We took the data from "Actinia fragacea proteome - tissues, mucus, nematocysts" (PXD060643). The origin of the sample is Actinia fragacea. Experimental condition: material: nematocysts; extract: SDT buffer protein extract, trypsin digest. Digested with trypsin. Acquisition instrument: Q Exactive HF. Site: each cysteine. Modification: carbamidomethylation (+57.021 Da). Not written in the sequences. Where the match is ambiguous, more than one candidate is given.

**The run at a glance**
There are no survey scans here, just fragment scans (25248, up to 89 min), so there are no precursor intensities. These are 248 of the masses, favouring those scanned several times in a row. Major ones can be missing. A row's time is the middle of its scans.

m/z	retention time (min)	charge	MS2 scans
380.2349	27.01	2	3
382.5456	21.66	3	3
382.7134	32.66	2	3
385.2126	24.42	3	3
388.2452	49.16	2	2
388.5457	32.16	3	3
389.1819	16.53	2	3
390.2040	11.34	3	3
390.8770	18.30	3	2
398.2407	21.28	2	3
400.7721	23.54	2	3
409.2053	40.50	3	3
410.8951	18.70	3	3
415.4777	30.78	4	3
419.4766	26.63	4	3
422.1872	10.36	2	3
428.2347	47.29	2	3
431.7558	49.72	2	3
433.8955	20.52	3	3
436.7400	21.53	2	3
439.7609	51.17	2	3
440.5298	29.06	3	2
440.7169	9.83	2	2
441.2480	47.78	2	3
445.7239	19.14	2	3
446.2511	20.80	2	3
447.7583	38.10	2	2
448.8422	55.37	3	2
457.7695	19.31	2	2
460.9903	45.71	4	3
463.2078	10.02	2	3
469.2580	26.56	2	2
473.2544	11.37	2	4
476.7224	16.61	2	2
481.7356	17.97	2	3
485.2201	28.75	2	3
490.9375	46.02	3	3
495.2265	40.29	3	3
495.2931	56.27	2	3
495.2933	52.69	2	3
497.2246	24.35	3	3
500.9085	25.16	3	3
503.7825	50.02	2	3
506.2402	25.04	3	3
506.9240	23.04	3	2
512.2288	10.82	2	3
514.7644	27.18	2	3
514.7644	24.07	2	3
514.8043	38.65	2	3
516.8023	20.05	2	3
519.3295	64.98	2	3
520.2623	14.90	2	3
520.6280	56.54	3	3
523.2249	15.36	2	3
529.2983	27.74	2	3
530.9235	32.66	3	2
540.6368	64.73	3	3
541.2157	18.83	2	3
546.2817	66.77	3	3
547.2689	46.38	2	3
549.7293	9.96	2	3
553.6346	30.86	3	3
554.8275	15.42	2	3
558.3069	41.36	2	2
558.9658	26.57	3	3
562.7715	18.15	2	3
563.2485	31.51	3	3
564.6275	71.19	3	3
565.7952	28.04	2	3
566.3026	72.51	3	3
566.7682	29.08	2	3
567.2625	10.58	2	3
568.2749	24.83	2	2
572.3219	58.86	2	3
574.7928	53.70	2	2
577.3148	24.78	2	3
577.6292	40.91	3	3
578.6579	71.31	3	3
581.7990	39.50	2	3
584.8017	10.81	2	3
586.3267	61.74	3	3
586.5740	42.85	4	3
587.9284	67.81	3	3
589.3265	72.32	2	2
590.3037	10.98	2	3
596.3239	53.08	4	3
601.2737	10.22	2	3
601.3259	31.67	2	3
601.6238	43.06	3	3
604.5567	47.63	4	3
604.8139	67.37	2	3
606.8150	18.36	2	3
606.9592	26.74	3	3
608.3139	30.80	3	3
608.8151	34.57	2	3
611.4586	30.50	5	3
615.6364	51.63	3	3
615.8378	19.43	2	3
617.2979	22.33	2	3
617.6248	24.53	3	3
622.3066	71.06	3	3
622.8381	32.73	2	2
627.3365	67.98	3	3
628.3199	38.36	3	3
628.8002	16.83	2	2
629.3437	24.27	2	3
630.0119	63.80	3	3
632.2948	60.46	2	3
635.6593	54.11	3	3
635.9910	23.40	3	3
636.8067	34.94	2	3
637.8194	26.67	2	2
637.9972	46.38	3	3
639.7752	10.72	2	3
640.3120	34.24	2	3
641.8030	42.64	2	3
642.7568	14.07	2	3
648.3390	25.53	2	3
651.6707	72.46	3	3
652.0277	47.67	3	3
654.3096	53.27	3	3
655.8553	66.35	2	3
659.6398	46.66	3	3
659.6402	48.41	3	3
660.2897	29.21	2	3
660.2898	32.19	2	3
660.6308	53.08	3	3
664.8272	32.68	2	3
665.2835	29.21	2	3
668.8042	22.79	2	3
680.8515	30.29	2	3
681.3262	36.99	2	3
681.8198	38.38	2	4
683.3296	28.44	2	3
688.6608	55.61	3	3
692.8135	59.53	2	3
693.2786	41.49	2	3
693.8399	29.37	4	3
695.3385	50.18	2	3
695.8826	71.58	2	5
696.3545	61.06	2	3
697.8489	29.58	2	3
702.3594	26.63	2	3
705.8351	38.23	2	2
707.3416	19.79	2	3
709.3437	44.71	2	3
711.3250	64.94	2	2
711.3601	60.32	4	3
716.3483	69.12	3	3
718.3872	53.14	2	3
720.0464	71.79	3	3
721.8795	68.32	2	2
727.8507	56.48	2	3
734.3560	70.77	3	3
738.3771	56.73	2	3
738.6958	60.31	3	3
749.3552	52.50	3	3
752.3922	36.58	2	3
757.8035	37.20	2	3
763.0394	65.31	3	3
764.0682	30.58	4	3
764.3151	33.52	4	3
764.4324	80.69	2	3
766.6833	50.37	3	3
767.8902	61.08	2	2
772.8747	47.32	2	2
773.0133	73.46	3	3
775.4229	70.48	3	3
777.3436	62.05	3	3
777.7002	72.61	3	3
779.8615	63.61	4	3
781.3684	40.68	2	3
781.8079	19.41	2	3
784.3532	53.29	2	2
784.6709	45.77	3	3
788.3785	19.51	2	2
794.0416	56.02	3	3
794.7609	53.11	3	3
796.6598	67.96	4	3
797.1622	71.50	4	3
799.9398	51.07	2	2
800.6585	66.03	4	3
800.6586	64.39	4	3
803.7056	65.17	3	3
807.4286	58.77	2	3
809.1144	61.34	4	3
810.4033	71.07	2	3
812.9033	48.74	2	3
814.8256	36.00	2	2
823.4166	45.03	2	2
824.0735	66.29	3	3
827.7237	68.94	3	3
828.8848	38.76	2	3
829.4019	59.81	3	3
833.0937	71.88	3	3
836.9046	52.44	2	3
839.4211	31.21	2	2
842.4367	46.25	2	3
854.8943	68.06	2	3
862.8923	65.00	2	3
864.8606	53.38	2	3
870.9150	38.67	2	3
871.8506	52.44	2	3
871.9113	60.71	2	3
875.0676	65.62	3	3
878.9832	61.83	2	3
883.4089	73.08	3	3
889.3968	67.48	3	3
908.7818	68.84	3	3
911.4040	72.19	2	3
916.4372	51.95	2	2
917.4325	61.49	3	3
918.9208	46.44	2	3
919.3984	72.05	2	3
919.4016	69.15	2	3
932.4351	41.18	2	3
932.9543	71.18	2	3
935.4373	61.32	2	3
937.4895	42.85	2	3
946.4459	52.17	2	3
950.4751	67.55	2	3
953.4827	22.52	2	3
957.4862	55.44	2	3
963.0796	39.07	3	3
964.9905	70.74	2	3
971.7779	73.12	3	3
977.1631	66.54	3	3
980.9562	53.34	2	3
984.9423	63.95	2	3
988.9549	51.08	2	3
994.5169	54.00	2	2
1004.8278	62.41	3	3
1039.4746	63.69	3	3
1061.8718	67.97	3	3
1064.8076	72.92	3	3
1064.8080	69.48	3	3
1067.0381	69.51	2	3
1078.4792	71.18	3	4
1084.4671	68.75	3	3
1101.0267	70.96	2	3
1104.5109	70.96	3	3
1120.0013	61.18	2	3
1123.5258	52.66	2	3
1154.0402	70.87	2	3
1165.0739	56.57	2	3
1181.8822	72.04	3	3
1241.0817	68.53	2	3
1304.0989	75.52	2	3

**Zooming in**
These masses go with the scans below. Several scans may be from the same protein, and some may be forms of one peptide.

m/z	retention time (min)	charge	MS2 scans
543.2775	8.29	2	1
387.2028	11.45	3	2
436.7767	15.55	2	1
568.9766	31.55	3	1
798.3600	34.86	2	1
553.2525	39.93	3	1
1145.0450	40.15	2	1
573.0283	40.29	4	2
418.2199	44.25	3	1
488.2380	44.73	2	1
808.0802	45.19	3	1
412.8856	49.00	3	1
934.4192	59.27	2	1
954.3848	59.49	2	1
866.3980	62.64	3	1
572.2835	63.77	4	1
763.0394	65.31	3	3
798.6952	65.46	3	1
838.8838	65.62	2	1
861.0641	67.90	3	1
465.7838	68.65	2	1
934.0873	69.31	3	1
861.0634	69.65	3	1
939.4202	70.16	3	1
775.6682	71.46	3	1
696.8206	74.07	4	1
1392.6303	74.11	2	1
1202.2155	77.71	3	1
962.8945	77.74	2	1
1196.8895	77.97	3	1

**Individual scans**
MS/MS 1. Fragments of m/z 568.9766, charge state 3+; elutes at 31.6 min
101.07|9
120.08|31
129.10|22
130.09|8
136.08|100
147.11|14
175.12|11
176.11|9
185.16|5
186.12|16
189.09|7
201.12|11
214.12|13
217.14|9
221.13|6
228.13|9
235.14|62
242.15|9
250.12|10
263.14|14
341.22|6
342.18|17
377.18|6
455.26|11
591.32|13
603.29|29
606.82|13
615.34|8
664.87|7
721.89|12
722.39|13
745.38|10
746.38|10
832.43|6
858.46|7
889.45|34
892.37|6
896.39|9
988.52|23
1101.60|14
Annotated peaks: 136.08 = immonium Y, 235.14 = a2, 889.45 = y9, 603.29 = y6, 988.52 = y10, 129.10 = y1-H2O, 342.18 = NVQ internal, 186.12 = VN-CO internal, 1101.60 = y11, 147.11 = y1, 263.14 = b2, 722.39 = y14++ M+1, 606.82 = y12-NH3++, 214.12 = VN internal, 721.89 = y14++, 201.12 = y2-NH3, 455.26 = NVQL internal, 242.15 = QL internal, 228.13 = VQ internal, 101.07 = immonium Q, 130.09 = y1-NH3, 615.34 = y12++, 664.87 = y13++, 377.18 = b3, 341.22 = VQL internal, 832.43 = y8
Call: YVNVQLVGTKPACGAK
Certainty: 99%

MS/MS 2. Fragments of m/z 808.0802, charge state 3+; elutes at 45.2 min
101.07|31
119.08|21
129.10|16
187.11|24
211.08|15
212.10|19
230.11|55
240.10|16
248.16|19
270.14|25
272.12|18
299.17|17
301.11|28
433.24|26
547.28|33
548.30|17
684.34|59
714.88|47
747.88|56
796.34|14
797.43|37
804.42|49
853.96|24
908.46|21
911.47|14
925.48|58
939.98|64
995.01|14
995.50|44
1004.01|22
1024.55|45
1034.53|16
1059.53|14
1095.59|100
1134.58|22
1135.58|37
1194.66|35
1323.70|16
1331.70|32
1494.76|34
Annotated peaks: 1095.59 = y10, 939.98 = y18++, 684.34 = y6, 925.48 = y8, 747.88 = y14++, 230.11 = TQ internal, 804.42 = y15++, 1024.55 = y9, 995.50 = b19++, 797.43 = y7, 1194.66 = y11, 1494.76 = y14, 547.28 = y5, 101.07 = immonium Q, 301.11 = QGD internal, 433.24 = y4, 270.14 = b3-H2O, 187.11 = b2, 853.96 = y16++, 1004.01 = y19++, 908.46 = y8-NH3, 212.10 = TQ-H2O internal, 248.16 = y2, 272.12 = GDV internal, 299.17 = AVQ internal, 548.30 = y10++, 129.10 = y1-H2O, 1323.70 = y12, 995.01 = y19-H2O++, 1059.53 = y20-NH3++, 911.47 = y17++
Call: VSTQQGDVLGNEVAVQLHNGQTK
Certainty: 99%

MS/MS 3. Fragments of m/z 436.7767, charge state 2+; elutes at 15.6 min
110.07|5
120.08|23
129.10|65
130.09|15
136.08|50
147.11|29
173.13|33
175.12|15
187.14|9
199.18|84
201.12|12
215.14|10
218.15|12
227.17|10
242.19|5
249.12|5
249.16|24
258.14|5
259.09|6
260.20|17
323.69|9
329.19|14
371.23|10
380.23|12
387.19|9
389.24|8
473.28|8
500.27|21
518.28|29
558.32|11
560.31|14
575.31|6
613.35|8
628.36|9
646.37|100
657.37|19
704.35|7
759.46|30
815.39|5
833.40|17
Annotated peaks: 646.37 = y5, 199.18 = a2, 129.10 = y1-H2O, 759.46 = y6, 147.11 = y1, 518.28 = y4, 500.27 = y4-H2O, 260.20 = y2, 130.09 = y1-NH3, 380.23 = y6++, 371.23 = y3-H2O, 227.17 = b2, 628.36 = y5-H2O, 387.19 = KEE internal, 323.69 = y5++, 389.24 = y3, 613.35 = b5, 259.09 = EE internal, 242.19 = y2-H2O, 258.14 = KE internal
Call: LIKEELK
Certainty: 98%

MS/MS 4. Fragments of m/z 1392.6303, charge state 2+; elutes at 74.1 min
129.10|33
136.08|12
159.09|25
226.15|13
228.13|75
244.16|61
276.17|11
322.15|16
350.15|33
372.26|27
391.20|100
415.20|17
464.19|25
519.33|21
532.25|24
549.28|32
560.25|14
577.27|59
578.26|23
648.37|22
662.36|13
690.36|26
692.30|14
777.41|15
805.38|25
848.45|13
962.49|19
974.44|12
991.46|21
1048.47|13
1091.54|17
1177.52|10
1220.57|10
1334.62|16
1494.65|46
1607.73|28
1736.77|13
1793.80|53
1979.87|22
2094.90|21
Annotated peaks: 391.20 = b3, 228.13 = b2, 244.16 = y2, 577.27 = b4, 1793.80 = y15, 1494.65 = y12, 350.15 = YW internal, 129.10 = y1-H2O, 549.28 = a4, 1607.73 = y13, 372.26 = y3, 690.36 = b5, 464.19 = NYW internal, 159.09 = immonium W, 805.38 = b6, 578.26 = YWLD internal, 648.37 = y5, 1979.87 = y16, 519.33 = y4, 991.46 = b7, 2094.90 = y17, 962.49 = y8, 1091.54 = y9, 415.20 = WLD internal, 322.15 = YW-CO internal, 1334.62 = y11, 777.41 = y6, 560.25 = b4-NH3, 662.36 = a5, 1736.77 = y14, 226.15 = y2-H2O, 848.45 = y7, 136.08 = immonium Y, 974.44 = b7-NH3, 276.17 = FK internal, 1220.57 = y10, 1177.52 = b9
Call: LNYWLDWGEICNEENAEEFKPK
Certainty: 99%

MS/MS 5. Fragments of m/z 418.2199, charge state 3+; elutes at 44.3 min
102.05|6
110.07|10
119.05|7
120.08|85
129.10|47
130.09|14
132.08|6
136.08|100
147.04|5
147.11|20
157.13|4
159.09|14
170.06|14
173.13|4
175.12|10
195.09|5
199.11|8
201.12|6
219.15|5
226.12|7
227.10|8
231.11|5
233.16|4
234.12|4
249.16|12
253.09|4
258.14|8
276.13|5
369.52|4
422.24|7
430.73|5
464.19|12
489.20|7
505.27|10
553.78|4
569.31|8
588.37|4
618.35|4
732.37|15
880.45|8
Annotated peaks: 136.08 = immonium Y, 120.08 = immonium F, 129.10 = y1-H2O, 147.11 = y1, 732.37 = y5, 130.09 = y1-NH3, 249.16 = a2, 258.14 = y2-NH3, 569.31 = y4, 422.24 = y3, 430.73 = y6++, 276.13 = FQ internal
Call: YLDKYFFQK at M+1
Certainty: 99%

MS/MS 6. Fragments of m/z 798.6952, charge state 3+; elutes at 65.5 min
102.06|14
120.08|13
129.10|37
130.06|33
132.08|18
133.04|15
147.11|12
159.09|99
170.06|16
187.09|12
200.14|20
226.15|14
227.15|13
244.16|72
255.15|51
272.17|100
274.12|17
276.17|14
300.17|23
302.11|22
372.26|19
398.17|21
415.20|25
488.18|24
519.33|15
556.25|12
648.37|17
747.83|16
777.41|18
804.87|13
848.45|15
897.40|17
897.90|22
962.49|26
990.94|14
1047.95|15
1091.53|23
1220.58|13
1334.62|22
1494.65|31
Against scan 4, the neutral mass is about 390.18 Da lighter. Shared peaks include that scan's y5, y6, y7, y8, y9, y10, y11 and y12. Moved by the same mass: that scan's b5 to 300.17 (b2 here), b6 to 415.20 (b3 here).
Annotated peaks: 272.17 = a2, 159.09 = immonium W, 244.16 = y2, 129.10 = y1-H2O, 1494.65 = y12, 962.49 = y8, 415.20 = b3, 488.18 = DWGE internal, 1091.53 = y9, 300.17 = b2, 1334.62 = y11, 897.90 = y15++ M+1, 302.11 = DW internal, 372.26 = y3, 777.41 = y6, 648.37 = y5, 897.40 = y15++, 274.12 = DW-CO internal, 747.83 = y12++, 133.04 = immonium C(cam), 519.33 = y4, 848.45 = y7, 1047.95 = y17++, 102.06 = immonium E, 226.15 = y2-H2O, 276.17 = FK internal, 120.08 = immonium F, 1220.58 = y10, 147.11 = y1
Call: WLDWGEICNEENAEEFKPK
Certainty: 99%

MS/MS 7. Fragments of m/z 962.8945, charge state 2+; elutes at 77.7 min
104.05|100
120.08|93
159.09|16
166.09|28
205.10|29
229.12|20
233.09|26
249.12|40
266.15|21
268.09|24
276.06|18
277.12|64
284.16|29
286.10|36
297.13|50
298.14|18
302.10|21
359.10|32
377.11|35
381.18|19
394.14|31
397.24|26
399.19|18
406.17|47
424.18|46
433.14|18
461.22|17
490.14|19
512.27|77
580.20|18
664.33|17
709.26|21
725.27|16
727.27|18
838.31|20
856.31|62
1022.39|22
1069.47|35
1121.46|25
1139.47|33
Annotated peaks: 104.05 = immonium M, 120.08 = immonium F, 512.27 = PSVID internal, 277.12 = b2, 856.31 = b7, 297.13 = y2, 406.17 = b3-H2O, 424.18 = b3, 249.12 = a2, 377.11 = DCT internal, 1069.47 = y9, 1139.47 = b10, 359.10 = DCT-H2O internal, 394.14 = FMD internal, 205.10 = TM-CO internal, 284.16 = PSV internal, 166.09 = y1, 233.09 = TM internal, 397.24 = PSVI internal, 1121.46 = b10-H2O, 1022.39 = b9-H2O, 302.10 = DGE internal, 266.15 = PSV-H2O internal, 709.26 = b6-H2O, 838.31 = b7-H2O, 229.12 = ID internal, 727.27 = b6, 276.06 = DC internal, 433.14 = MDGE internal
Call: EFFMDGEPSVIDCTMF
Certainty: 90%

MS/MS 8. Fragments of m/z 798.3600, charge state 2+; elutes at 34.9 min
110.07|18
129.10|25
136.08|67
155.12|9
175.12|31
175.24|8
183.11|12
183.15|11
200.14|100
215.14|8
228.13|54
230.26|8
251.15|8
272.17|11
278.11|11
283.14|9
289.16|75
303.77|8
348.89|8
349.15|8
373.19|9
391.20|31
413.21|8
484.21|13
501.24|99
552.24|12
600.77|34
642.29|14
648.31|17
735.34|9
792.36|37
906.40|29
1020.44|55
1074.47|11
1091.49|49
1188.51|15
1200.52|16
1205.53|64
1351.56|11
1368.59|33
Annotated peaks: 200.14 = a2, 501.24 = y4, 289.16 = y2, 136.08 = immonium Y, 1205.53 = y11, 1020.44 = y9, 228.13 = b2, 1091.49 = y10, 792.36 = y7, 1368.59 = y12, 175.12 = y1, 391.20 = b3, 906.40 = y8, 648.31 = y5, 1188.51 = y11-NH3, 484.21 = y4-NH3, 1351.56 = y12-NH3, 278.11 = YN internal, 373.19 = b3-H2O, 735.34 = y6, 349.15 = YNA internal
Call: NLYNANNGSFPDNR
Certainty: 99%

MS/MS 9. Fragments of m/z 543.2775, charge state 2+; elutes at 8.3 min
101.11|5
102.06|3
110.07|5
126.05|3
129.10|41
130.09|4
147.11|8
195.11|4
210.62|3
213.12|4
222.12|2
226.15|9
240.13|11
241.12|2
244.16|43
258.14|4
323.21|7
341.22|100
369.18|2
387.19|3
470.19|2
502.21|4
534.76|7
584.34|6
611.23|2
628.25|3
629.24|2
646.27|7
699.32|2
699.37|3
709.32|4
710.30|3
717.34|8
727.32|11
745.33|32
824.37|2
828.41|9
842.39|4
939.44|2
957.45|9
Annotated peaks: 341.22 = y3, 244.16 = y2, 129.10 = y1-H2O, 745.33 = b7, 727.32 = b7-H2O, 240.13 = b2-H2O, 828.41 = y8, 226.15 = y2-H2O, 957.45 = y9, 147.11 = y1, 717.34 = a7, 323.21 = y3-H2O, 534.76 = p-NH3++, 646.27 = b6, 584.34 = y6, 101.11 = a1, 258.14 = b2, 195.11 = PP internal, 502.21 = b4, 842.39 = b8, 130.09 = y1-NH3, 628.25 = b6-H2O, 102.06 = immonium E, 699.37 = y7, 387.19 = b3, 241.12 = b2-NH3, 369.18 = b3-H2O, 824.37 = b8-H2O, 939.44 = b9, 629.24 = b6-NH3
Call: KEEN(deam)GSVPPK
Certainty: 99%

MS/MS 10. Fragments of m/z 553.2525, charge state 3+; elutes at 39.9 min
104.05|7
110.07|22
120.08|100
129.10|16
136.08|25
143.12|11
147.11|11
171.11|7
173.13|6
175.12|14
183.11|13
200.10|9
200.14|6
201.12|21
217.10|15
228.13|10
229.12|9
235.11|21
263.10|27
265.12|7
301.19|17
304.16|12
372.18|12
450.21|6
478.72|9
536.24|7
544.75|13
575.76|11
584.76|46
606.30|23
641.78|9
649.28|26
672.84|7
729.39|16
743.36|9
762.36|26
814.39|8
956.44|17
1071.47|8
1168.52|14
Annotated peaks: 120.08 = immonium F, 584.76 = y10++, 263.10 = b2, 649.28 = y5, 762.36 = y6, 110.07 = immonium H, 235.11 = a2, 201.12 = LS internal, 956.44 = y8, 1168.52 = y10, 175.12 = y1, 183.11 = LS-H2O internal, 304.16 = y2, 575.76 = y10-H2O++, 228.13 = LN internal, 478.72 = y8++, 229.12 = DL internal, 641.78 = y11++, 1071.47 = y9, 536.24 = y9++, 173.13 = LS-CO internal, 450.21 = y7++, 200.14 = LN-CO internal
Call: FDLNPDGHLSEEQ(deam)R
Certainty: 99%

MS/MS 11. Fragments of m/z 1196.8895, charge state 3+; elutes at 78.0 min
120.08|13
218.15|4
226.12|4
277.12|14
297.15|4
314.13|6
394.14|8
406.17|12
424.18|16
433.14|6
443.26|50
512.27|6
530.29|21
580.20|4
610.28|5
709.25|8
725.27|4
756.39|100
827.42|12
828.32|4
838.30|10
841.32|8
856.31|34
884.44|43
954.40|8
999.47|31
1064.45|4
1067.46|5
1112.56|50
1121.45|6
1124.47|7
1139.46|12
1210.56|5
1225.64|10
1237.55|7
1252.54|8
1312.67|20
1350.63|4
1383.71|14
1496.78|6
Against scan 7, the neutral mass is about 1663.87 Da heavier. Recurring here: scan 7's b2, b3, b7 and b10.
Annotated peaks: 756.39 = y7, 1112.56 = y11, 443.26 = y4, 884.44 = y9, 856.31 = b7, 999.47 = y10, 530.29 = y5, 1312.67 = y13, 424.18 = b3, 1383.71 = y14, 277.12 = b2, 120.08 = immonium F, 827.42 = y8, 1139.46 = b10, 406.17 = b3-H2O, 1225.64 = y12, 838.30 = b7-H2O, 1252.54 = b11, 394.14 = FMD internal, 1121.45 = b10-H2O, 1496.78 = y15, 512.27 = PSVID internal, 314.13 = EPS internal, 433.14 = MDGE internal, 610.28 = PESPQA internal, 226.12 = PQ internal, 828.32 = a7, 218.15 = y2, 297.15 = PQA internal
Call: EFFMDGEPSVIDCTM(ox)FGLLASIIDGAPESPQAK
Certainty: 99%

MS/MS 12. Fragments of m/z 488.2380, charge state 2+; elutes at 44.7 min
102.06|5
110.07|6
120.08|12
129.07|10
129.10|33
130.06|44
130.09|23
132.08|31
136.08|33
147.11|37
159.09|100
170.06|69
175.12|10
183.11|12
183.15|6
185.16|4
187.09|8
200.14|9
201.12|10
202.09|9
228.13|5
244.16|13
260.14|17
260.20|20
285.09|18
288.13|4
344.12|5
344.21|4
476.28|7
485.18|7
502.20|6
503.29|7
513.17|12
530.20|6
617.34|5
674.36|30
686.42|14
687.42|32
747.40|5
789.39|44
Annotated peaks: 159.09 = immonium W, 789.39 = y7, 147.11 = y1, 129.10 = y1-H2O, 674.36 = y6, 130.09 = y1-NH3, 260.20 = y2, 513.17 = b5-NH3, 503.29 = y4, 530.20 = b5, 502.20 = a5, 344.12 = DGNG internal, 617.34 = y5
Call: WDGNGWIK
Certainty: 99%

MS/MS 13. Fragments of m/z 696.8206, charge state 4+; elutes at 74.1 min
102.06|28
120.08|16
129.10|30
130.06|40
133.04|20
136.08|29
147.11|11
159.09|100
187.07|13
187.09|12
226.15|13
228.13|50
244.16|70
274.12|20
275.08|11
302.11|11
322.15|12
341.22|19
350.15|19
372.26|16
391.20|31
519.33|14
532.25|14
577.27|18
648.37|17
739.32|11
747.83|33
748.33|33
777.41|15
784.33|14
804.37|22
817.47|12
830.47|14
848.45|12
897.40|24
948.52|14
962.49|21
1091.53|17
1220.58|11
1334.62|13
The same neutral mass as scan 4, at another charge and at about the same time. Shared peaks include scan 4's y4, y5, y6, y7, y8, y9, y10 and y11.
Annotated peaks: 159.09 = immonium W, 244.16 = y2, 228.13 = b2, 748.33 = y12++ M+1, 747.83 = y12++, 391.20 = b3, 129.10 = y1-H2O, 136.08 = immonium Y, 102.06 = immonium E, 897.40 = y15++, 804.37 = y13++, 962.49 = y8, 133.04 = immonium C(cam), 274.12 = IC internal, 350.15 = YW internal, 577.27 = b4, 648.37 = y5, 1091.53 = y9, 372.26 = y3, 120.08 = immonium F, 777.41 = y6, 519.33 = y4, 1334.62 = y11, 187.07 = GE internal, 226.15 = y2-H2O, 848.45 = y7, 322.15 = YW-CO internal, 739.32 = y12-NH3++, 275.08 = CN internal, 302.11 = DW internal, 1220.58 = y10, 147.11 = y1
Call: LNYWLDWGEICNEENAEEFKPK
Certainty: 99%

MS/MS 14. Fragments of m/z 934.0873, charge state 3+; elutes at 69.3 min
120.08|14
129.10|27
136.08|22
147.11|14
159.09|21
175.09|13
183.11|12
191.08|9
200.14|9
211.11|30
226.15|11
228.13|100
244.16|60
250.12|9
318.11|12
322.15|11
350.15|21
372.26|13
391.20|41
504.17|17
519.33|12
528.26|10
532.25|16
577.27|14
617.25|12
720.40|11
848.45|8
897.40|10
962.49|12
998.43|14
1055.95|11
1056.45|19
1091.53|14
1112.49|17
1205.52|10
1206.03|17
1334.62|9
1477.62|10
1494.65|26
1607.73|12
Against scan 13, the neutral mass is about 15.99 Da heavier. Shared peaks include that scan's y2, y3, y4, y7, y8, y9, y11 and y15++.
Annotated peaks: 228.13 = b2, 244.16 = y2, 391.20 = b3, 211.11 = b2-NH3, 129.10 = y1-H2O, 1494.65 = y12, 136.08 = immonium Y, 159.09 = immonium W, 350.15 = YW internal, 1056.45 = y17++ M+1, 1206.03 = y19++ M+1, 1112.49 = y18++, 504.17 = DW(ox)GE internal, 1091.53 = y9, 577.27 = b4, 120.08 = immonium F, 998.43 = y16++, 147.11 = y1, 372.26 = y3, 519.33 = y4, 962.49 = y8, 1607.73 = y13, 318.11 = DW(ox) internal, 1055.95 = y17++, 322.15 = YW-CO internal, 226.15 = y2-H2O, 1205.52 = y19++, 897.40 = y15++, 1477.62 = y12-NH3, 200.14 = a2, 1334.62 = y11, 848.45 = y7
Call: LNYWLDW(ox)GEICNEENAEEFKPK
Certainty: 90%

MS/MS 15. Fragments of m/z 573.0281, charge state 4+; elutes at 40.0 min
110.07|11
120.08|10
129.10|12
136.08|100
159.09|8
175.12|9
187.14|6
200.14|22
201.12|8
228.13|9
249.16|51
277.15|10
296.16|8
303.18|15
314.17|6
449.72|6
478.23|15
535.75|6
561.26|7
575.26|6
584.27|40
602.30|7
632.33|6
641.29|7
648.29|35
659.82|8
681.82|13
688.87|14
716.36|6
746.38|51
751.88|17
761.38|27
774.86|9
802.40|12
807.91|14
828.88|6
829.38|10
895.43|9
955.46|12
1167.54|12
Annotated peaks: 136.08 = immonium Y, 249.16 = a2, 584.27 = y10++, 648.29 = y5, 761.38 = y6, 200.14 = LN-CO internal, 303.18 = y2, 478.23 = y8++, 1167.54 = y10, 955.46 = y8, 110.07 = immonium H, 120.08 = immonium F, 829.38 = y14++ M+1, 277.15 = b2, 895.43 = b7, 228.13 = LN internal, 175.12 = y1, 201.12 = LS internal, 641.29 = y11++, 561.26 = y4, 828.88 = y14++, 535.75 = y9++, 575.26 = y10-H2O++, 449.72 = y7++
Call: YLNNKFDLNPDGHLSEEQR
Certainty: 99%

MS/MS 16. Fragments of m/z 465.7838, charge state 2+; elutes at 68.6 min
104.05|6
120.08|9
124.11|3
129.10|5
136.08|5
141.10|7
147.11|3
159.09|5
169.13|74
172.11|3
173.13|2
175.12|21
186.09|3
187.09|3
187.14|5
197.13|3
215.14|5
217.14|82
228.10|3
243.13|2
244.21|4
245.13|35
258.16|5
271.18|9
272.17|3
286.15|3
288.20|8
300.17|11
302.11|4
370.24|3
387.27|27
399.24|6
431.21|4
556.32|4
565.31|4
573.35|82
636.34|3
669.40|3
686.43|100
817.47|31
Annotated peaks: 686.43 = y5, 573.35 = y4, 217.14 = a2, 245.13 = b2, 817.47 = y6, 387.27 = y3, 175.12 = y1, 300.17 = IW internal, 271.18 = y2-NH3, 288.20 = y2, 399.24 = IWV internal, 104.05 = immonium M, 159.09 = immonium W, 258.16 = WV-CO internal, 431.21 = MIW internal, 556.32 = y4-NH3, 370.24 = y3-NH3, 272.17 = IW-CO internal, 669.40 = y5-NH3, 286.15 = WV internal
Call: LMIWVLR
Certainty: 99%

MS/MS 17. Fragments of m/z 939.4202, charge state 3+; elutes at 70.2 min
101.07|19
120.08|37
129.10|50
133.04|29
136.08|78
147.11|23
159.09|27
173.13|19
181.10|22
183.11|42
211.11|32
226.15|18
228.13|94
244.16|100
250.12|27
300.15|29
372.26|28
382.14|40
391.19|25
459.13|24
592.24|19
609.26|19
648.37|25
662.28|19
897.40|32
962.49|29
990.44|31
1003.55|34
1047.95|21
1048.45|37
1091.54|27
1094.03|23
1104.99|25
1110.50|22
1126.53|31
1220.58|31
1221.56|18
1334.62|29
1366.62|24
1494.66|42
Relative to scan 13, this peptide measures about 31.99 Da heavier. Shared peaks include that scan's y2, y3, y5, y8, y9, y10, y11 and y15++. Moved by the same mass: scan 13's b4 to 609.26.
Annotated peaks: 244.16 = y2, 228.13 = b2, 136.08 = immonium Y, 129.10 = y1-H2O, 1494.66 = y12, 382.14 = YW(diox) internal, 1048.45 = y17++ M+1, 120.08 = immonium F, 897.40 = y15++, 211.11 = b2-NH3, 990.44 = y16++, 1220.58 = y10, 1334.62 = y11, 962.49 = y8, 300.15 = GEI internal, 133.04 = immonium C(cam), 372.26 = y3, 159.09 = immonium W, 1091.54 = y9, 648.37 = y5, 391.19 = b3, 147.11 = y1, 1047.95 = y17++, 609.26 = b4, 592.24 = b4-NH3, 226.15 = y2-H2O
Call: LNYW(diox)LDWGEICNEENAEEFKPK
Certainty: 90%

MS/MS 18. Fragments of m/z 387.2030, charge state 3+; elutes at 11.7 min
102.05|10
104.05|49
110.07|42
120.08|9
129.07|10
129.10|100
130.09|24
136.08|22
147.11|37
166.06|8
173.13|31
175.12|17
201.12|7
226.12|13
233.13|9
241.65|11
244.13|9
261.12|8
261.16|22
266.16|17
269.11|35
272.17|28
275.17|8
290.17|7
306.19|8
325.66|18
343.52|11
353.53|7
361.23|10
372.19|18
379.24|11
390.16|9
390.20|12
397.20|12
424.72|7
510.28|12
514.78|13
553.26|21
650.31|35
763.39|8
Annotated peaks: 129.10 = y1-H2O, 104.05 = immonium M, 110.07 = immonium H, 147.11 = y1, 269.11 = b2, 650.31 = y5, 130.09 = y1-NH3, 136.08 = immonium Y, 261.16 = y2, 553.26 = y4, 372.19 = y3-H2O, 325.66 = y5++, 266.16 = HK internal, 514.78 = y8++, 390.20 = y3, 397.20 = b3, 510.28 = b4, 379.24 = HKI internal, 343.52 = y8+++, 102.05 = immonium E, 390.16 = PYE internal, 233.13 = PY-CO internal, 244.13 = y2-NH3, 763.39 = y6, 261.12 = PY internal
Call: MHKIPYENK
Certainty: 99%

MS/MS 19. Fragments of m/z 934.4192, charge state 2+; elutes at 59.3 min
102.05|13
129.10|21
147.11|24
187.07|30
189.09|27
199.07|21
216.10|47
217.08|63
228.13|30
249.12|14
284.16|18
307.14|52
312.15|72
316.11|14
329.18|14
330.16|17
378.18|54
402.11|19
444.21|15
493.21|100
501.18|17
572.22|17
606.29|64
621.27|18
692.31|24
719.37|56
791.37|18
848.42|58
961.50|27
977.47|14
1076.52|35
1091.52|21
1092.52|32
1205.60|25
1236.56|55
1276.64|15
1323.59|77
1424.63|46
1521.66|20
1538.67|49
Annotated peaks: 1092.52 = y10, 1205.60 = y11, 692.31 = y6, 147.11 = y1, 129.10 = y1-H2O, 791.37 = y7, 621.27 = y5, 1276.64 = y12, 249.12 = a2, 977.47 = y9, 102.05 = a1
Call: EFGEEALN(deam)SVVASEEEK
Certainty: 45%

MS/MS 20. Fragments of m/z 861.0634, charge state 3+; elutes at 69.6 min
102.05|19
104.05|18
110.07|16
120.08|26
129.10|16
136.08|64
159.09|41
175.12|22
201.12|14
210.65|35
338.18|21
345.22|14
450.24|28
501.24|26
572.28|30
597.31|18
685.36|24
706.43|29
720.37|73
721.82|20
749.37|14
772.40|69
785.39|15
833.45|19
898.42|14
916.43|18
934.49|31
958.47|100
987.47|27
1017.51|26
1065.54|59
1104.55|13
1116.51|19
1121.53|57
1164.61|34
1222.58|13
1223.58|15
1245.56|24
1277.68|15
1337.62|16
Annotated peaks: 958.47 = y7, 772.40 = y6, 136.08 = immonium Y, 1121.53 = y8, 159.09 = immonium W, 572.28 = y4, 450.24 = b5, 987.47 = b10, 501.24 = y3, 120.08 = immonium F, 685.36 = y5, 1245.56 = b12, 175.12 = y1, 338.18 = y2, 721.82 = b14-H2O++, 102.05 = immonium E, 1116.51 = b11, 597.31 = b6, 104.05 = immonium M, 916.43 = b9, 110.07 = immonium H, 1223.58 = y9 M+1, 785.39 = b8, 898.42 = b9-H2O, 201.12 = SL internal, 1222.58 = y9
Call: AVAHAFSTMAEENTYWSLAYYR
Certainty: 99%

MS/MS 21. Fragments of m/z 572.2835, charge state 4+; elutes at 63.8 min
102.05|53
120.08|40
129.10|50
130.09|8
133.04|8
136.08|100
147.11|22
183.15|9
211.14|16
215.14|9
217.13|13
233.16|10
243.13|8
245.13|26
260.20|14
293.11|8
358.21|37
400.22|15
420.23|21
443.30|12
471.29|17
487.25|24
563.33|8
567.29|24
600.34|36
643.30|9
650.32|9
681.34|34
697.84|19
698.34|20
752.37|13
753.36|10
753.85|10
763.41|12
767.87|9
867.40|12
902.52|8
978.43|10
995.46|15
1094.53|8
Annotated peaks: 136.08 = immonium Y, 102.05 = immonium E, 129.10 = y1-H2O, 120.08 = immonium F, 358.21 = b3, 600.34 = b5, 681.34 = y5, 245.13 = PF internal, 567.29 = y4, 487.25 = PFIE internal, 147.11 = y1, 420.23 = y3, 698.34 = y12++ M+1, 697.84 = y12++, 471.29 = b4, 211.14 = b2, 995.46 = y8, 400.22 = GDKV internal, 260.20 = y2, 752.37 = y6, 217.13 = PF-CO internal, 763.41 = b6, 867.40 = y7, 443.30 = a4, 978.43 = y8-NH3, 753.36 = y13-H2O++, 753.85 = y13-NH3++, 650.32 = PFIEY internal, 183.15 = a2, 215.14 = IE-CO internal, 767.87 = b13++, 133.04 = immonium C(cam), 130.09 = y1-NH3, 243.13 = IE internal, 1094.53 = y9, 293.11 = EY internal
Call: LPFIEYEGDKVQDANFCIK
Certainty: 98%

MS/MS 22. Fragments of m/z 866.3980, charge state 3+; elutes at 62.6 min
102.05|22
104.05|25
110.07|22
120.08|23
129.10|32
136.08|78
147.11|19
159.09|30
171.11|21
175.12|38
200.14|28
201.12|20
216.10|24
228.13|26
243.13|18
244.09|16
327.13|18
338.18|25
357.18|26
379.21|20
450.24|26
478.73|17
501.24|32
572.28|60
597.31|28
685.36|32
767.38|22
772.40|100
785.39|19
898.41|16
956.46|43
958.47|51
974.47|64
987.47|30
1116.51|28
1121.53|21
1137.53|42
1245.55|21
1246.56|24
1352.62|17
Relative to scan 20, this peptide measures about 16.00 Da heavier. Shared peaks include that scan's b11, b12, y1, y2, y3, y4, y5 and y6. Shifted by that mass: scan 20's y7 to 974.47, y8 to 1137.53.
Annotated peaks: 772.40 = y6, 136.08 = immonium Y, 974.47 = y7, 572.28 = y4, 956.46 = y7-H2O, 1137.53 = y8, 175.12 = y1, 685.36 = y5, 501.24 = y3, 159.09 = immonium W, 987.47 = b10, 1116.51 = b11, 597.31 = b6, 450.24 = b5, 338.18 = y2, 104.05 = immonium M, 216.10 = NT internal, 1246.56 = b12 M+1, 120.08 = immonium F, 767.38 = b8-H2O, 110.07 = immonium H, 102.05 = immonium E, 1245.55 = b12, 171.11 = b2, 201.12 = SL internal, 379.21 = b4, 785.39 = b8, 327.13 = YY internal, 1352.62 = y10, 478.73 = y7-H2O++, 244.09 = EN internal, 898.41 = b9-H2O
Call: AVAHAFSTMAEENTYW(ox)SLAYYR
Certainty: 99%

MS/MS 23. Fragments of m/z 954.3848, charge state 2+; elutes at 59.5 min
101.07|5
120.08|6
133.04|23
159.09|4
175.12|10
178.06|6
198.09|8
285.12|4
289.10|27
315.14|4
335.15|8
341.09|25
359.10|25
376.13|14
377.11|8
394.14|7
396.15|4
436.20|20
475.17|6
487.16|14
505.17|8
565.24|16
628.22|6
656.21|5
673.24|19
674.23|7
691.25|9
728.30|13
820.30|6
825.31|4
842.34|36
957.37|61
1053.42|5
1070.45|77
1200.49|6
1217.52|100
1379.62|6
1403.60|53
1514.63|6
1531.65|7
Annotated peaks: 1217.52 = y9, 1070.45 = y8, 957.37 = y7, 1403.60 = y10, 842.34 = y6, 289.10 = CQ internal, 359.10 = b3-H2O, 133.04 = immonium C(cam), 436.20 = y3, 673.24 = b5-H2O, 565.24 = y4, 487.16 = b4-H2O, 376.13 = SCQ internal, 728.30 = y5, 175.12 = y1, 691.25 = b5, 335.15 = y2, 505.17 = b4, 377.11 = b3, 1531.65 = y11, 475.17 = CQW internal, 1514.63 = y11-NH3, 1200.49 = y9-NH3, 120.08 = immonium F, 820.30 = b6-H2O, 1053.42 = y8-NH3, 101.07 = immonium Q, 825.31 = y6-NH3, 159.09 = immonium W, 315.14 = QW internal
Call: ESCQWFLDNYETCR
Certainty: 99%

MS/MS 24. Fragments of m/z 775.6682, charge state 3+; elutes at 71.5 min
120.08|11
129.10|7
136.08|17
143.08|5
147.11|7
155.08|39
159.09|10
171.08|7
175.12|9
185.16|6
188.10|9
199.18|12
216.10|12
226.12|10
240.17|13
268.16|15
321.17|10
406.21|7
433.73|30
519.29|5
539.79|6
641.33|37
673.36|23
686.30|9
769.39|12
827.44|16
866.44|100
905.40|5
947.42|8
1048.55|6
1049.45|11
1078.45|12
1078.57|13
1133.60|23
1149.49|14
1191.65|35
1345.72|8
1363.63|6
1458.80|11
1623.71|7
Annotated peaks: 1149.49 = y10, 216.10 = b2, 1078.45 = y9, 120.08 = immonium F, 159.09 = immonium W, 686.30 = y6, 188.10 = a2, 947.42 = y8, 1623.71 = y14, 147.11 = y1, 129.10 = y1-H2O, 1363.63 = y12, 905.40 = y15++
Call: NTDNAWMETLAMNFHDETGK
Certainty: 90%
Further peaks fit a co-eluting peptide: GPPGPPGLPGPPGLPGLPGAPAGPSGR (3+, m/z 775.42): 155.08 = b2, 175.12 = y1, 406.21 = b5, 641.33 = y7, 673.36 = b8, 769.39 = y9, 827.44 = b10, 866.44 = y10, 1078.57 = b13, 1133.60 = y13, 1191.65 = b14, 1345.72 = b16, 1458.80 = b17

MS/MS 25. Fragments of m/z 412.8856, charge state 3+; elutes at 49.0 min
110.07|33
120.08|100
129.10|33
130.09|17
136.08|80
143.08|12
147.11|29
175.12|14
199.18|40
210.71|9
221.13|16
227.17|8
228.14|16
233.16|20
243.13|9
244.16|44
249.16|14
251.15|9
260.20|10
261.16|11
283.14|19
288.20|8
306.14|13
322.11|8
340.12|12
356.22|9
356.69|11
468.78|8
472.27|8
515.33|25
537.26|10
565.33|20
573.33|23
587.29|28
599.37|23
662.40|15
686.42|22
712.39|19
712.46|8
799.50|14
Annotated peaks: 120.08 = immonium F, 129.10 = y1-H2O, 147.11 = y1, 587.29 = b5, 130.09 = y1-NH3, 228.14 = b2, 261.16 = y2, 537.26 = y4, 472.27 = b4
Call: RAPFDLFENK
Certainty: 90%

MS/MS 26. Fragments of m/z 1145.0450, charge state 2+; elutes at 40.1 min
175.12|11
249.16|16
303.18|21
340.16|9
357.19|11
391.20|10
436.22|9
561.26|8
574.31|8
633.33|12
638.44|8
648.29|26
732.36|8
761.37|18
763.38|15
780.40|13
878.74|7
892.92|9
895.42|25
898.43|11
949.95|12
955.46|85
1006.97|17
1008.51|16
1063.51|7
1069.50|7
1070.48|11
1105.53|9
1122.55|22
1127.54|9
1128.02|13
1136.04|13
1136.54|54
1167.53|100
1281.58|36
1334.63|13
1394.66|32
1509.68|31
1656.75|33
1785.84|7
Same neutral mass as scan 15, at another charge and at about the same time. The peaks in common include that scan's b7, y1, y2, y4, y5, y6, y8 and y10.
Annotated peaks: 1167.53 = y10, 955.46 = y8, 1136.54 = p-NH3++, 1281.58 = y11, 1656.75 = y14, 1394.66 = y12, 1509.68 = y13, 648.29 = y5, 895.42 = b7, 1122.55 = b9, 303.18 = y2, 761.37 = y6, 1006.97 = y17++, 249.16 = a2, 1008.51 = b8, 763.38 = b6-NH3, 780.40 = b6, 1334.63 = b11, 1136.04 = p-H2O++, 633.33 = b5, 949.95 = y16++, 175.12 = y1, 1070.48 = y9, 898.43 = y7, 357.19 = NNK internal, 391.20 = b3, 892.92 = y15++, 1105.53 = b9-NH3, 561.26 = y4, 1063.51 = y18++
Call: YLNNKFDLNPDGHLSEEQR
Certainty: 99%

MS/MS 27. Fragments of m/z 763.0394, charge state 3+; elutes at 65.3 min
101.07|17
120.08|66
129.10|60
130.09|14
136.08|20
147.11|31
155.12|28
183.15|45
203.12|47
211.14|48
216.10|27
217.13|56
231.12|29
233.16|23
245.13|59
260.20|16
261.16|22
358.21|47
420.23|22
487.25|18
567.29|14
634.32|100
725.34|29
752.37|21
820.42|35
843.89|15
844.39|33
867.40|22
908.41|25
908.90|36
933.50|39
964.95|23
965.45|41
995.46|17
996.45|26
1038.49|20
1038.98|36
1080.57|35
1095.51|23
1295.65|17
Against scan 21, the neutral mass is about 0.99 Da heavier. Shared peaks include that scan's b2, b3, y1, y2, y3, y4, y6 and y7. Moved by the same mass: scan 21's y8 to 996.45, y9 to 1095.51.
Annotated peaks: 120.08 = immonium F, 129.10 = y1-H2O, 245.13 = PF internal, 217.13 = PF-CO internal, 211.14 = b2, 358.21 = b3, 183.15 = a2, 965.45 = y16++, 908.90 = y15++, 1038.98 = y17++, 844.39 = y14++, 147.11 = y1, 725.34 = y18+++, 996.45 = y8, 1095.51 = y9, 233.16 = FI-CO internal, 867.40 = y7, 420.23 = y3, 261.16 = FI internal, 752.37 = y6, 136.08 = immonium Y, 487.25 = PFIE internal, 260.20 = y2, 130.09 = y1-NH3, 567.29 = y4
Call: LPFIEYEGDKVQ(deam)DANFCIK
Certainty: 60%
Other contenders: LPFIEYEGDKVQDANFCIK at M+1 (35%)
The extra dalton could be deamidation or an isotope peak.

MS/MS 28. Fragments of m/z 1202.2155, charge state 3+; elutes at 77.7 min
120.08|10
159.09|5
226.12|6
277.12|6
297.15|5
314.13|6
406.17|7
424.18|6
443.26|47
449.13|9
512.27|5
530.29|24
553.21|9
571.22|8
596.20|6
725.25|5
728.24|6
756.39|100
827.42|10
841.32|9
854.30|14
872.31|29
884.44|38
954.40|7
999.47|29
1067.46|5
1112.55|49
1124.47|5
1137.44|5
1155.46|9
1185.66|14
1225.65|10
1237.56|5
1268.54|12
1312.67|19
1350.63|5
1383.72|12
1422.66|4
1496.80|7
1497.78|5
Against scan 11, this peptide measures about 15.98 Da heavier. The peaks in common include scan 11's y8, y9, y10, y11, y12, y13, y14 and y15. Moved by the same mass: scan 11's b7 to 872.31, b10 to 1155.46, b11 to 1268.54.
Annotated peaks: 756.39 = y7, 1112.55 = y11, 443.26 = y4, 884.44 = y9, 872.31 = b7, 999.47 = y10, 530.29 = y5, 1312.67 = y13, 854.30 = b7-H2O, 1383.72 = y14, 1268.54 = b11, 1225.65 = y12, 120.08 = immonium F, 827.42 = y8, 1155.46 = b10, 449.13 = M(ox)DGE internal, 553.21 = b4-H2O, 571.22 = b4, 406.17 = b3-H2O, 1496.80 = y15, 314.13 = EPS internal, 226.12 = PQ internal, 277.12 = b2, 424.18 = b3, 1137.44 = b10-H2O, 512.27 = PSVID internal, 297.15 = PQA internal, 725.25 = b6-H2O
Call: EFFM(ox)DGEPSVIDCTM(ox)FGLLASIIDGAPESPQAK
Certainty: 90%

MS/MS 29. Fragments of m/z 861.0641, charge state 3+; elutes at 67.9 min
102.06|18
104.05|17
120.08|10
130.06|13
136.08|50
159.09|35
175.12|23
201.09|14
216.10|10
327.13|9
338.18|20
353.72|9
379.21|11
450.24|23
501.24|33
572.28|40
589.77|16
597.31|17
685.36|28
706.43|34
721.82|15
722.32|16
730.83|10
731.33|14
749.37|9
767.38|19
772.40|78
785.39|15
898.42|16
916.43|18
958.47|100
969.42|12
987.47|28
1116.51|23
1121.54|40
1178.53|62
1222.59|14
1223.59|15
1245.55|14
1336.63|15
The same precursor as scan 20, but 2 min earlier. The peaks in common include scan 20's y2, y3, y4, y5, y6, y7, y8 and y9.
Annotated peaks: 958.47 = y7, 772.40 = y6, 136.08 = immonium Y, 1121.54 = y8, 572.28 = y4, 159.09 = immonium W, 501.24 = y3, 685.36 = y5, 987.47 = b10, 175.12 = y1, 1116.51 = b11, 450.24 = b5, 338.18 = y2, 767.38 = b8-H2O, 102.06 = immonium E, 916.43 = b9, 597.31 = b6, 104.05 = immonium M, 898.42 = b9-H2O, 722.32 = b14-NH3++, 785.39 = b8, 721.82 = b14-H2O++, 1336.63 = y10, 1223.59 = y9 M+1, 731.33 = b14++ M+1, 201.09 = AE internal, 1222.59 = y9, 1245.55 = b12, 379.21 = b4, 730.83 = b14++, 120.08 = immonium F, 216.10 = NT internal
Call: AVAHAFSTMAEENTYWSLAYYR
Certainty: 99%

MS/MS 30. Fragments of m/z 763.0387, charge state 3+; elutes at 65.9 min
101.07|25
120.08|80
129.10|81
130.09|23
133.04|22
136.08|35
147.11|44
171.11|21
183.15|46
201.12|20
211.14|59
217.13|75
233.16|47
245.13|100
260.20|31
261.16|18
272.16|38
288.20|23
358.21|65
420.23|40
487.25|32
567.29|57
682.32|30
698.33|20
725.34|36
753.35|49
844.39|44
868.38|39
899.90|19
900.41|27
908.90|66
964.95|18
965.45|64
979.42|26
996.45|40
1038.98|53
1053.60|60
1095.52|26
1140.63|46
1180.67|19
Relative to scan 21, the neutral mass is about 0.99 Da heavier. The peaks in common include scan 21's b2, b3, y1, y2, y3 and y4. Shifted by that mass: that scan's y5 to 682.32, y6 to 753.35, y7 to 868.38, y8 to 996.45, y9 to 1095.52.
Annotated peaks: 245.13 = PF internal, 129.10 = y1-H2O, 120.08 = immonium F, 217.13 = PF-CO internal, 908.90 = y15++, 358.21 = b3, 965.45 = y16++, 211.14 = b2, 567.29 = y4, 1038.98 = y17++, 753.35 = y6, 233.16 = FI-CO internal, 183.15 = a2, 147.11 = y1, 844.39 = y14++, 996.45 = y8, 420.23 = y3, 868.38 = y7, 725.34 = y18+++, 136.08 = immonium Y, 487.25 = PFIE internal, 260.20 = y2, 682.32 = y5, 900.41 = y15-H2O++ M+1, 1095.52 = y9, 979.42 = y8-NH3, 101.07 = immonium Q, 130.09 = y1-NH3, 133.04 = immonium C(cam), 698.33 = y12++, 899.90 = y15-H2O++, 261.16 = FI internal
Call: LPFIEYEGDKVQDAN(deam)FCIK
Certainty: 99%

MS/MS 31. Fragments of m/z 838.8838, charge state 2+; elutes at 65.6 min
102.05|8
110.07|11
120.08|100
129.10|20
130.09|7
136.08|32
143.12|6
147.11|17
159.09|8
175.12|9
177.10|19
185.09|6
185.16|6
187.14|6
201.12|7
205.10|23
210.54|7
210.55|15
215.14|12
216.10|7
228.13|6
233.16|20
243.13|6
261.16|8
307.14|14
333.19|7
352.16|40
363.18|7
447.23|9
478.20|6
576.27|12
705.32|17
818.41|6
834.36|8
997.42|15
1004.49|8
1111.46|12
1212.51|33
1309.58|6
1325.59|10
Annotated peaks: 120.08 = immonium F, 352.16 = b3, 1212.51 = y9, 136.08 = immonium Y, 205.10 = b2, 129.10 = y1-H2O, 233.16 = FI-CO internal, 177.10 = a2, 147.11 = y1, 705.32 = y5, 997.42 = y7, 215.14 = IT internal, 576.27 = y4, 1111.46 = y8, 1325.59 = y10, 447.23 = y3, 261.16 = FI internal, 102.05 = immonium E, 159.09 = immonium W, 834.36 = y6, 130.09 = y1-NH3, 333.19 = y2, 216.10 = TN internal, 187.14 = IT-CO internal
Call: GFFITNYEEENWK
Certainty: 99%

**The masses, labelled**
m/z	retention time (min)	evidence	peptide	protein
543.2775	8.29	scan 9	KEEN(deam)GSVPPK	Failed axon connections homolog (A0A6P8HM51)
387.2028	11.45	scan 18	MHKIPYENK	Failed axon connections homolog (A0A6P8HM51)
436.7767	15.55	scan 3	LIKEELK	Failed axon connections homolog (A0A6P8HM51)
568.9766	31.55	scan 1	YVNVQLVGTKPACGAK	Leucine--tRNA ligase, cytoplasmic-like (A0A6P8HQ88)
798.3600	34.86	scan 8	NLYNANNGSFPDNR	Leucine--tRNA ligase, cytoplasmic-like (A0A6P8HQ88)
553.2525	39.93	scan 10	FDLNPDGHLSEEQ(deam)R	Failed axon connections homolog (A0A6P8HM51)
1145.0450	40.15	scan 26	YLNNKFDLNPDGHLSEEQR	Failed axon connections homolog (A0A6P8HM51)
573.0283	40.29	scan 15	YLNNKFDLNPDGHLSEEQR	Failed axon connections homolog (A0A6P8HM51)
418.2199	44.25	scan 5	YLDKYFFQK at M+1	Cholinesterase 2-like (A0A6P8HBK9)
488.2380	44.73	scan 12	WDGNGWIK	Aminopeptidase (A0A6P8H0U5)
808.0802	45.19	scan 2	VSTQQGDVLGNEVAVQLHNGQTK	Cholinesterase 2-like (A0A6P8HBK9)
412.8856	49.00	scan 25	RAPFDLFENK	Heat shock protein HSP 90-alpha-like (A0A6P8IJR4)
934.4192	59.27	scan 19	EFGEEALN(deam)SVVASEEEK (only a guess)	ADP-ribose pyrophosphatase, mitochondrial-like (A0A6P8HC54), if the peptide is right
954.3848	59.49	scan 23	ESCQWFLDNYETCR	GDP-L-fucose synthase (A0A6P8HY65)
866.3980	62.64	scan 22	AVAHAFSTMAEENTYW(ox)SLAYYR	Failed axon connections homolog (A0A6P8HM51)
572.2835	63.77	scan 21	LPFIEYEGDKVQDANFCIK	Failed axon connections homolog (A0A6P8HM51)
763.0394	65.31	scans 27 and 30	LPFIEYEGDKVQDAN(deam)FCIK	Failed axon connections homolog (A0A6P8HM51)
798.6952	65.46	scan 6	WLDWGEICNEENAEEFKPK	Failed axon connections homolog (A0A6P8HM51)
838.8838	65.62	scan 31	GFFITNYEEENWK	Aminopeptidase (A0A6P8H0U5)
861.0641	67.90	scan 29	AVAHAFSTMAEENTYWSLAYYR	Failed axon connections homolog (A0A6P8HM51)
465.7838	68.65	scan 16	LMIWVLR	GDP-L-fucose synthase (A0A6P8HY65)
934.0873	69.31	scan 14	LNYWLDW(ox)GEICNEENAEEFKPK	Failed axon connections homolog (A0A6P8HM51)
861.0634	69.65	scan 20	AVAHAFSTMAEENTYWSLAYYR	Failed axon connections homolog (A0A6P8HM51)
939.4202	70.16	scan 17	LNYW(diox)LDWGEICNEENAEEFKPK	Failed axon connections homolog (A0A6P8HM51)
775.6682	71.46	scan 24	NTDNAWMETLAMNFHDETGK	ADP-ribose pyrophosphatase, mitochondrial-like (A0A6P8HC54)
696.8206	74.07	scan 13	LNYWLDWGEICNEENAEEFKPK	Failed axon connections homolog (A0A6P8HM51)
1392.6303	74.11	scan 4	LNYWLDWGEICNEENAEEFKPK	Failed axon connections homolog (A0A6P8HM51)
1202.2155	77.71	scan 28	EFFM(ox)DGEPSVIDCTM(ox)FGLLASIIDGAPESPQAK	Failed axon connections homolog (A0A6P8HM51)
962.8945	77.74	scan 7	EFFMDGEPSVIDCTMF	Failed axon connections homolog (A0A6P8HM51)
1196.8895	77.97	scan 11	EFFMDGEPSVIDCTM(ox)FGLLASIIDGAPESPQAK	Failed axon connections homolog (A0A6P8HM51)

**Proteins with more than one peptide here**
- Scans 1 and 8: 2 peptides of Leucine--tRNA ligase, cytoplasmic-like (LOC116293908, A0A6P8HQ88, Actinia tenebrosa). These scans cover residues 241-254 and 378-393 of its 460 residues.
- Scans 2 and 5: 2 peptides of Cholinesterase 2-like (LOC116287340, A0A6P8HBK9, Actinia tenebrosa). These scans cover residues 27-49 and 362-370 of its 591 residues.
- Scans 3, 4, 6, 7, 9, 10, 11, 13, 14, 15, 17, 18, 20, 21, 22, 26, 27, 28, 29 and 30: 11 peptides of Failed axon connections homolog (LOC116292858, A0A6P8HM51, Actinia tenebrosa). These scans cover residues 56-65, 93-101, 113-172, 239-278 and 289-310 of its 402 residues.
- Scans 12 and 31: 2 peptides of Aminopeptidase (LOC116287513, A0A6P8H0U5, Actinia tenebrosa). These scans cover residues 620-627 and 634-646 of its 809 residues.
- Scans 16 and 23: 2 peptides of GDP-L-fucose synthase (LOC116294148, A0A6P8HY65, Actinia tenebrosa). These scans cover residues 224-230 and 305-318 of its 319 residues.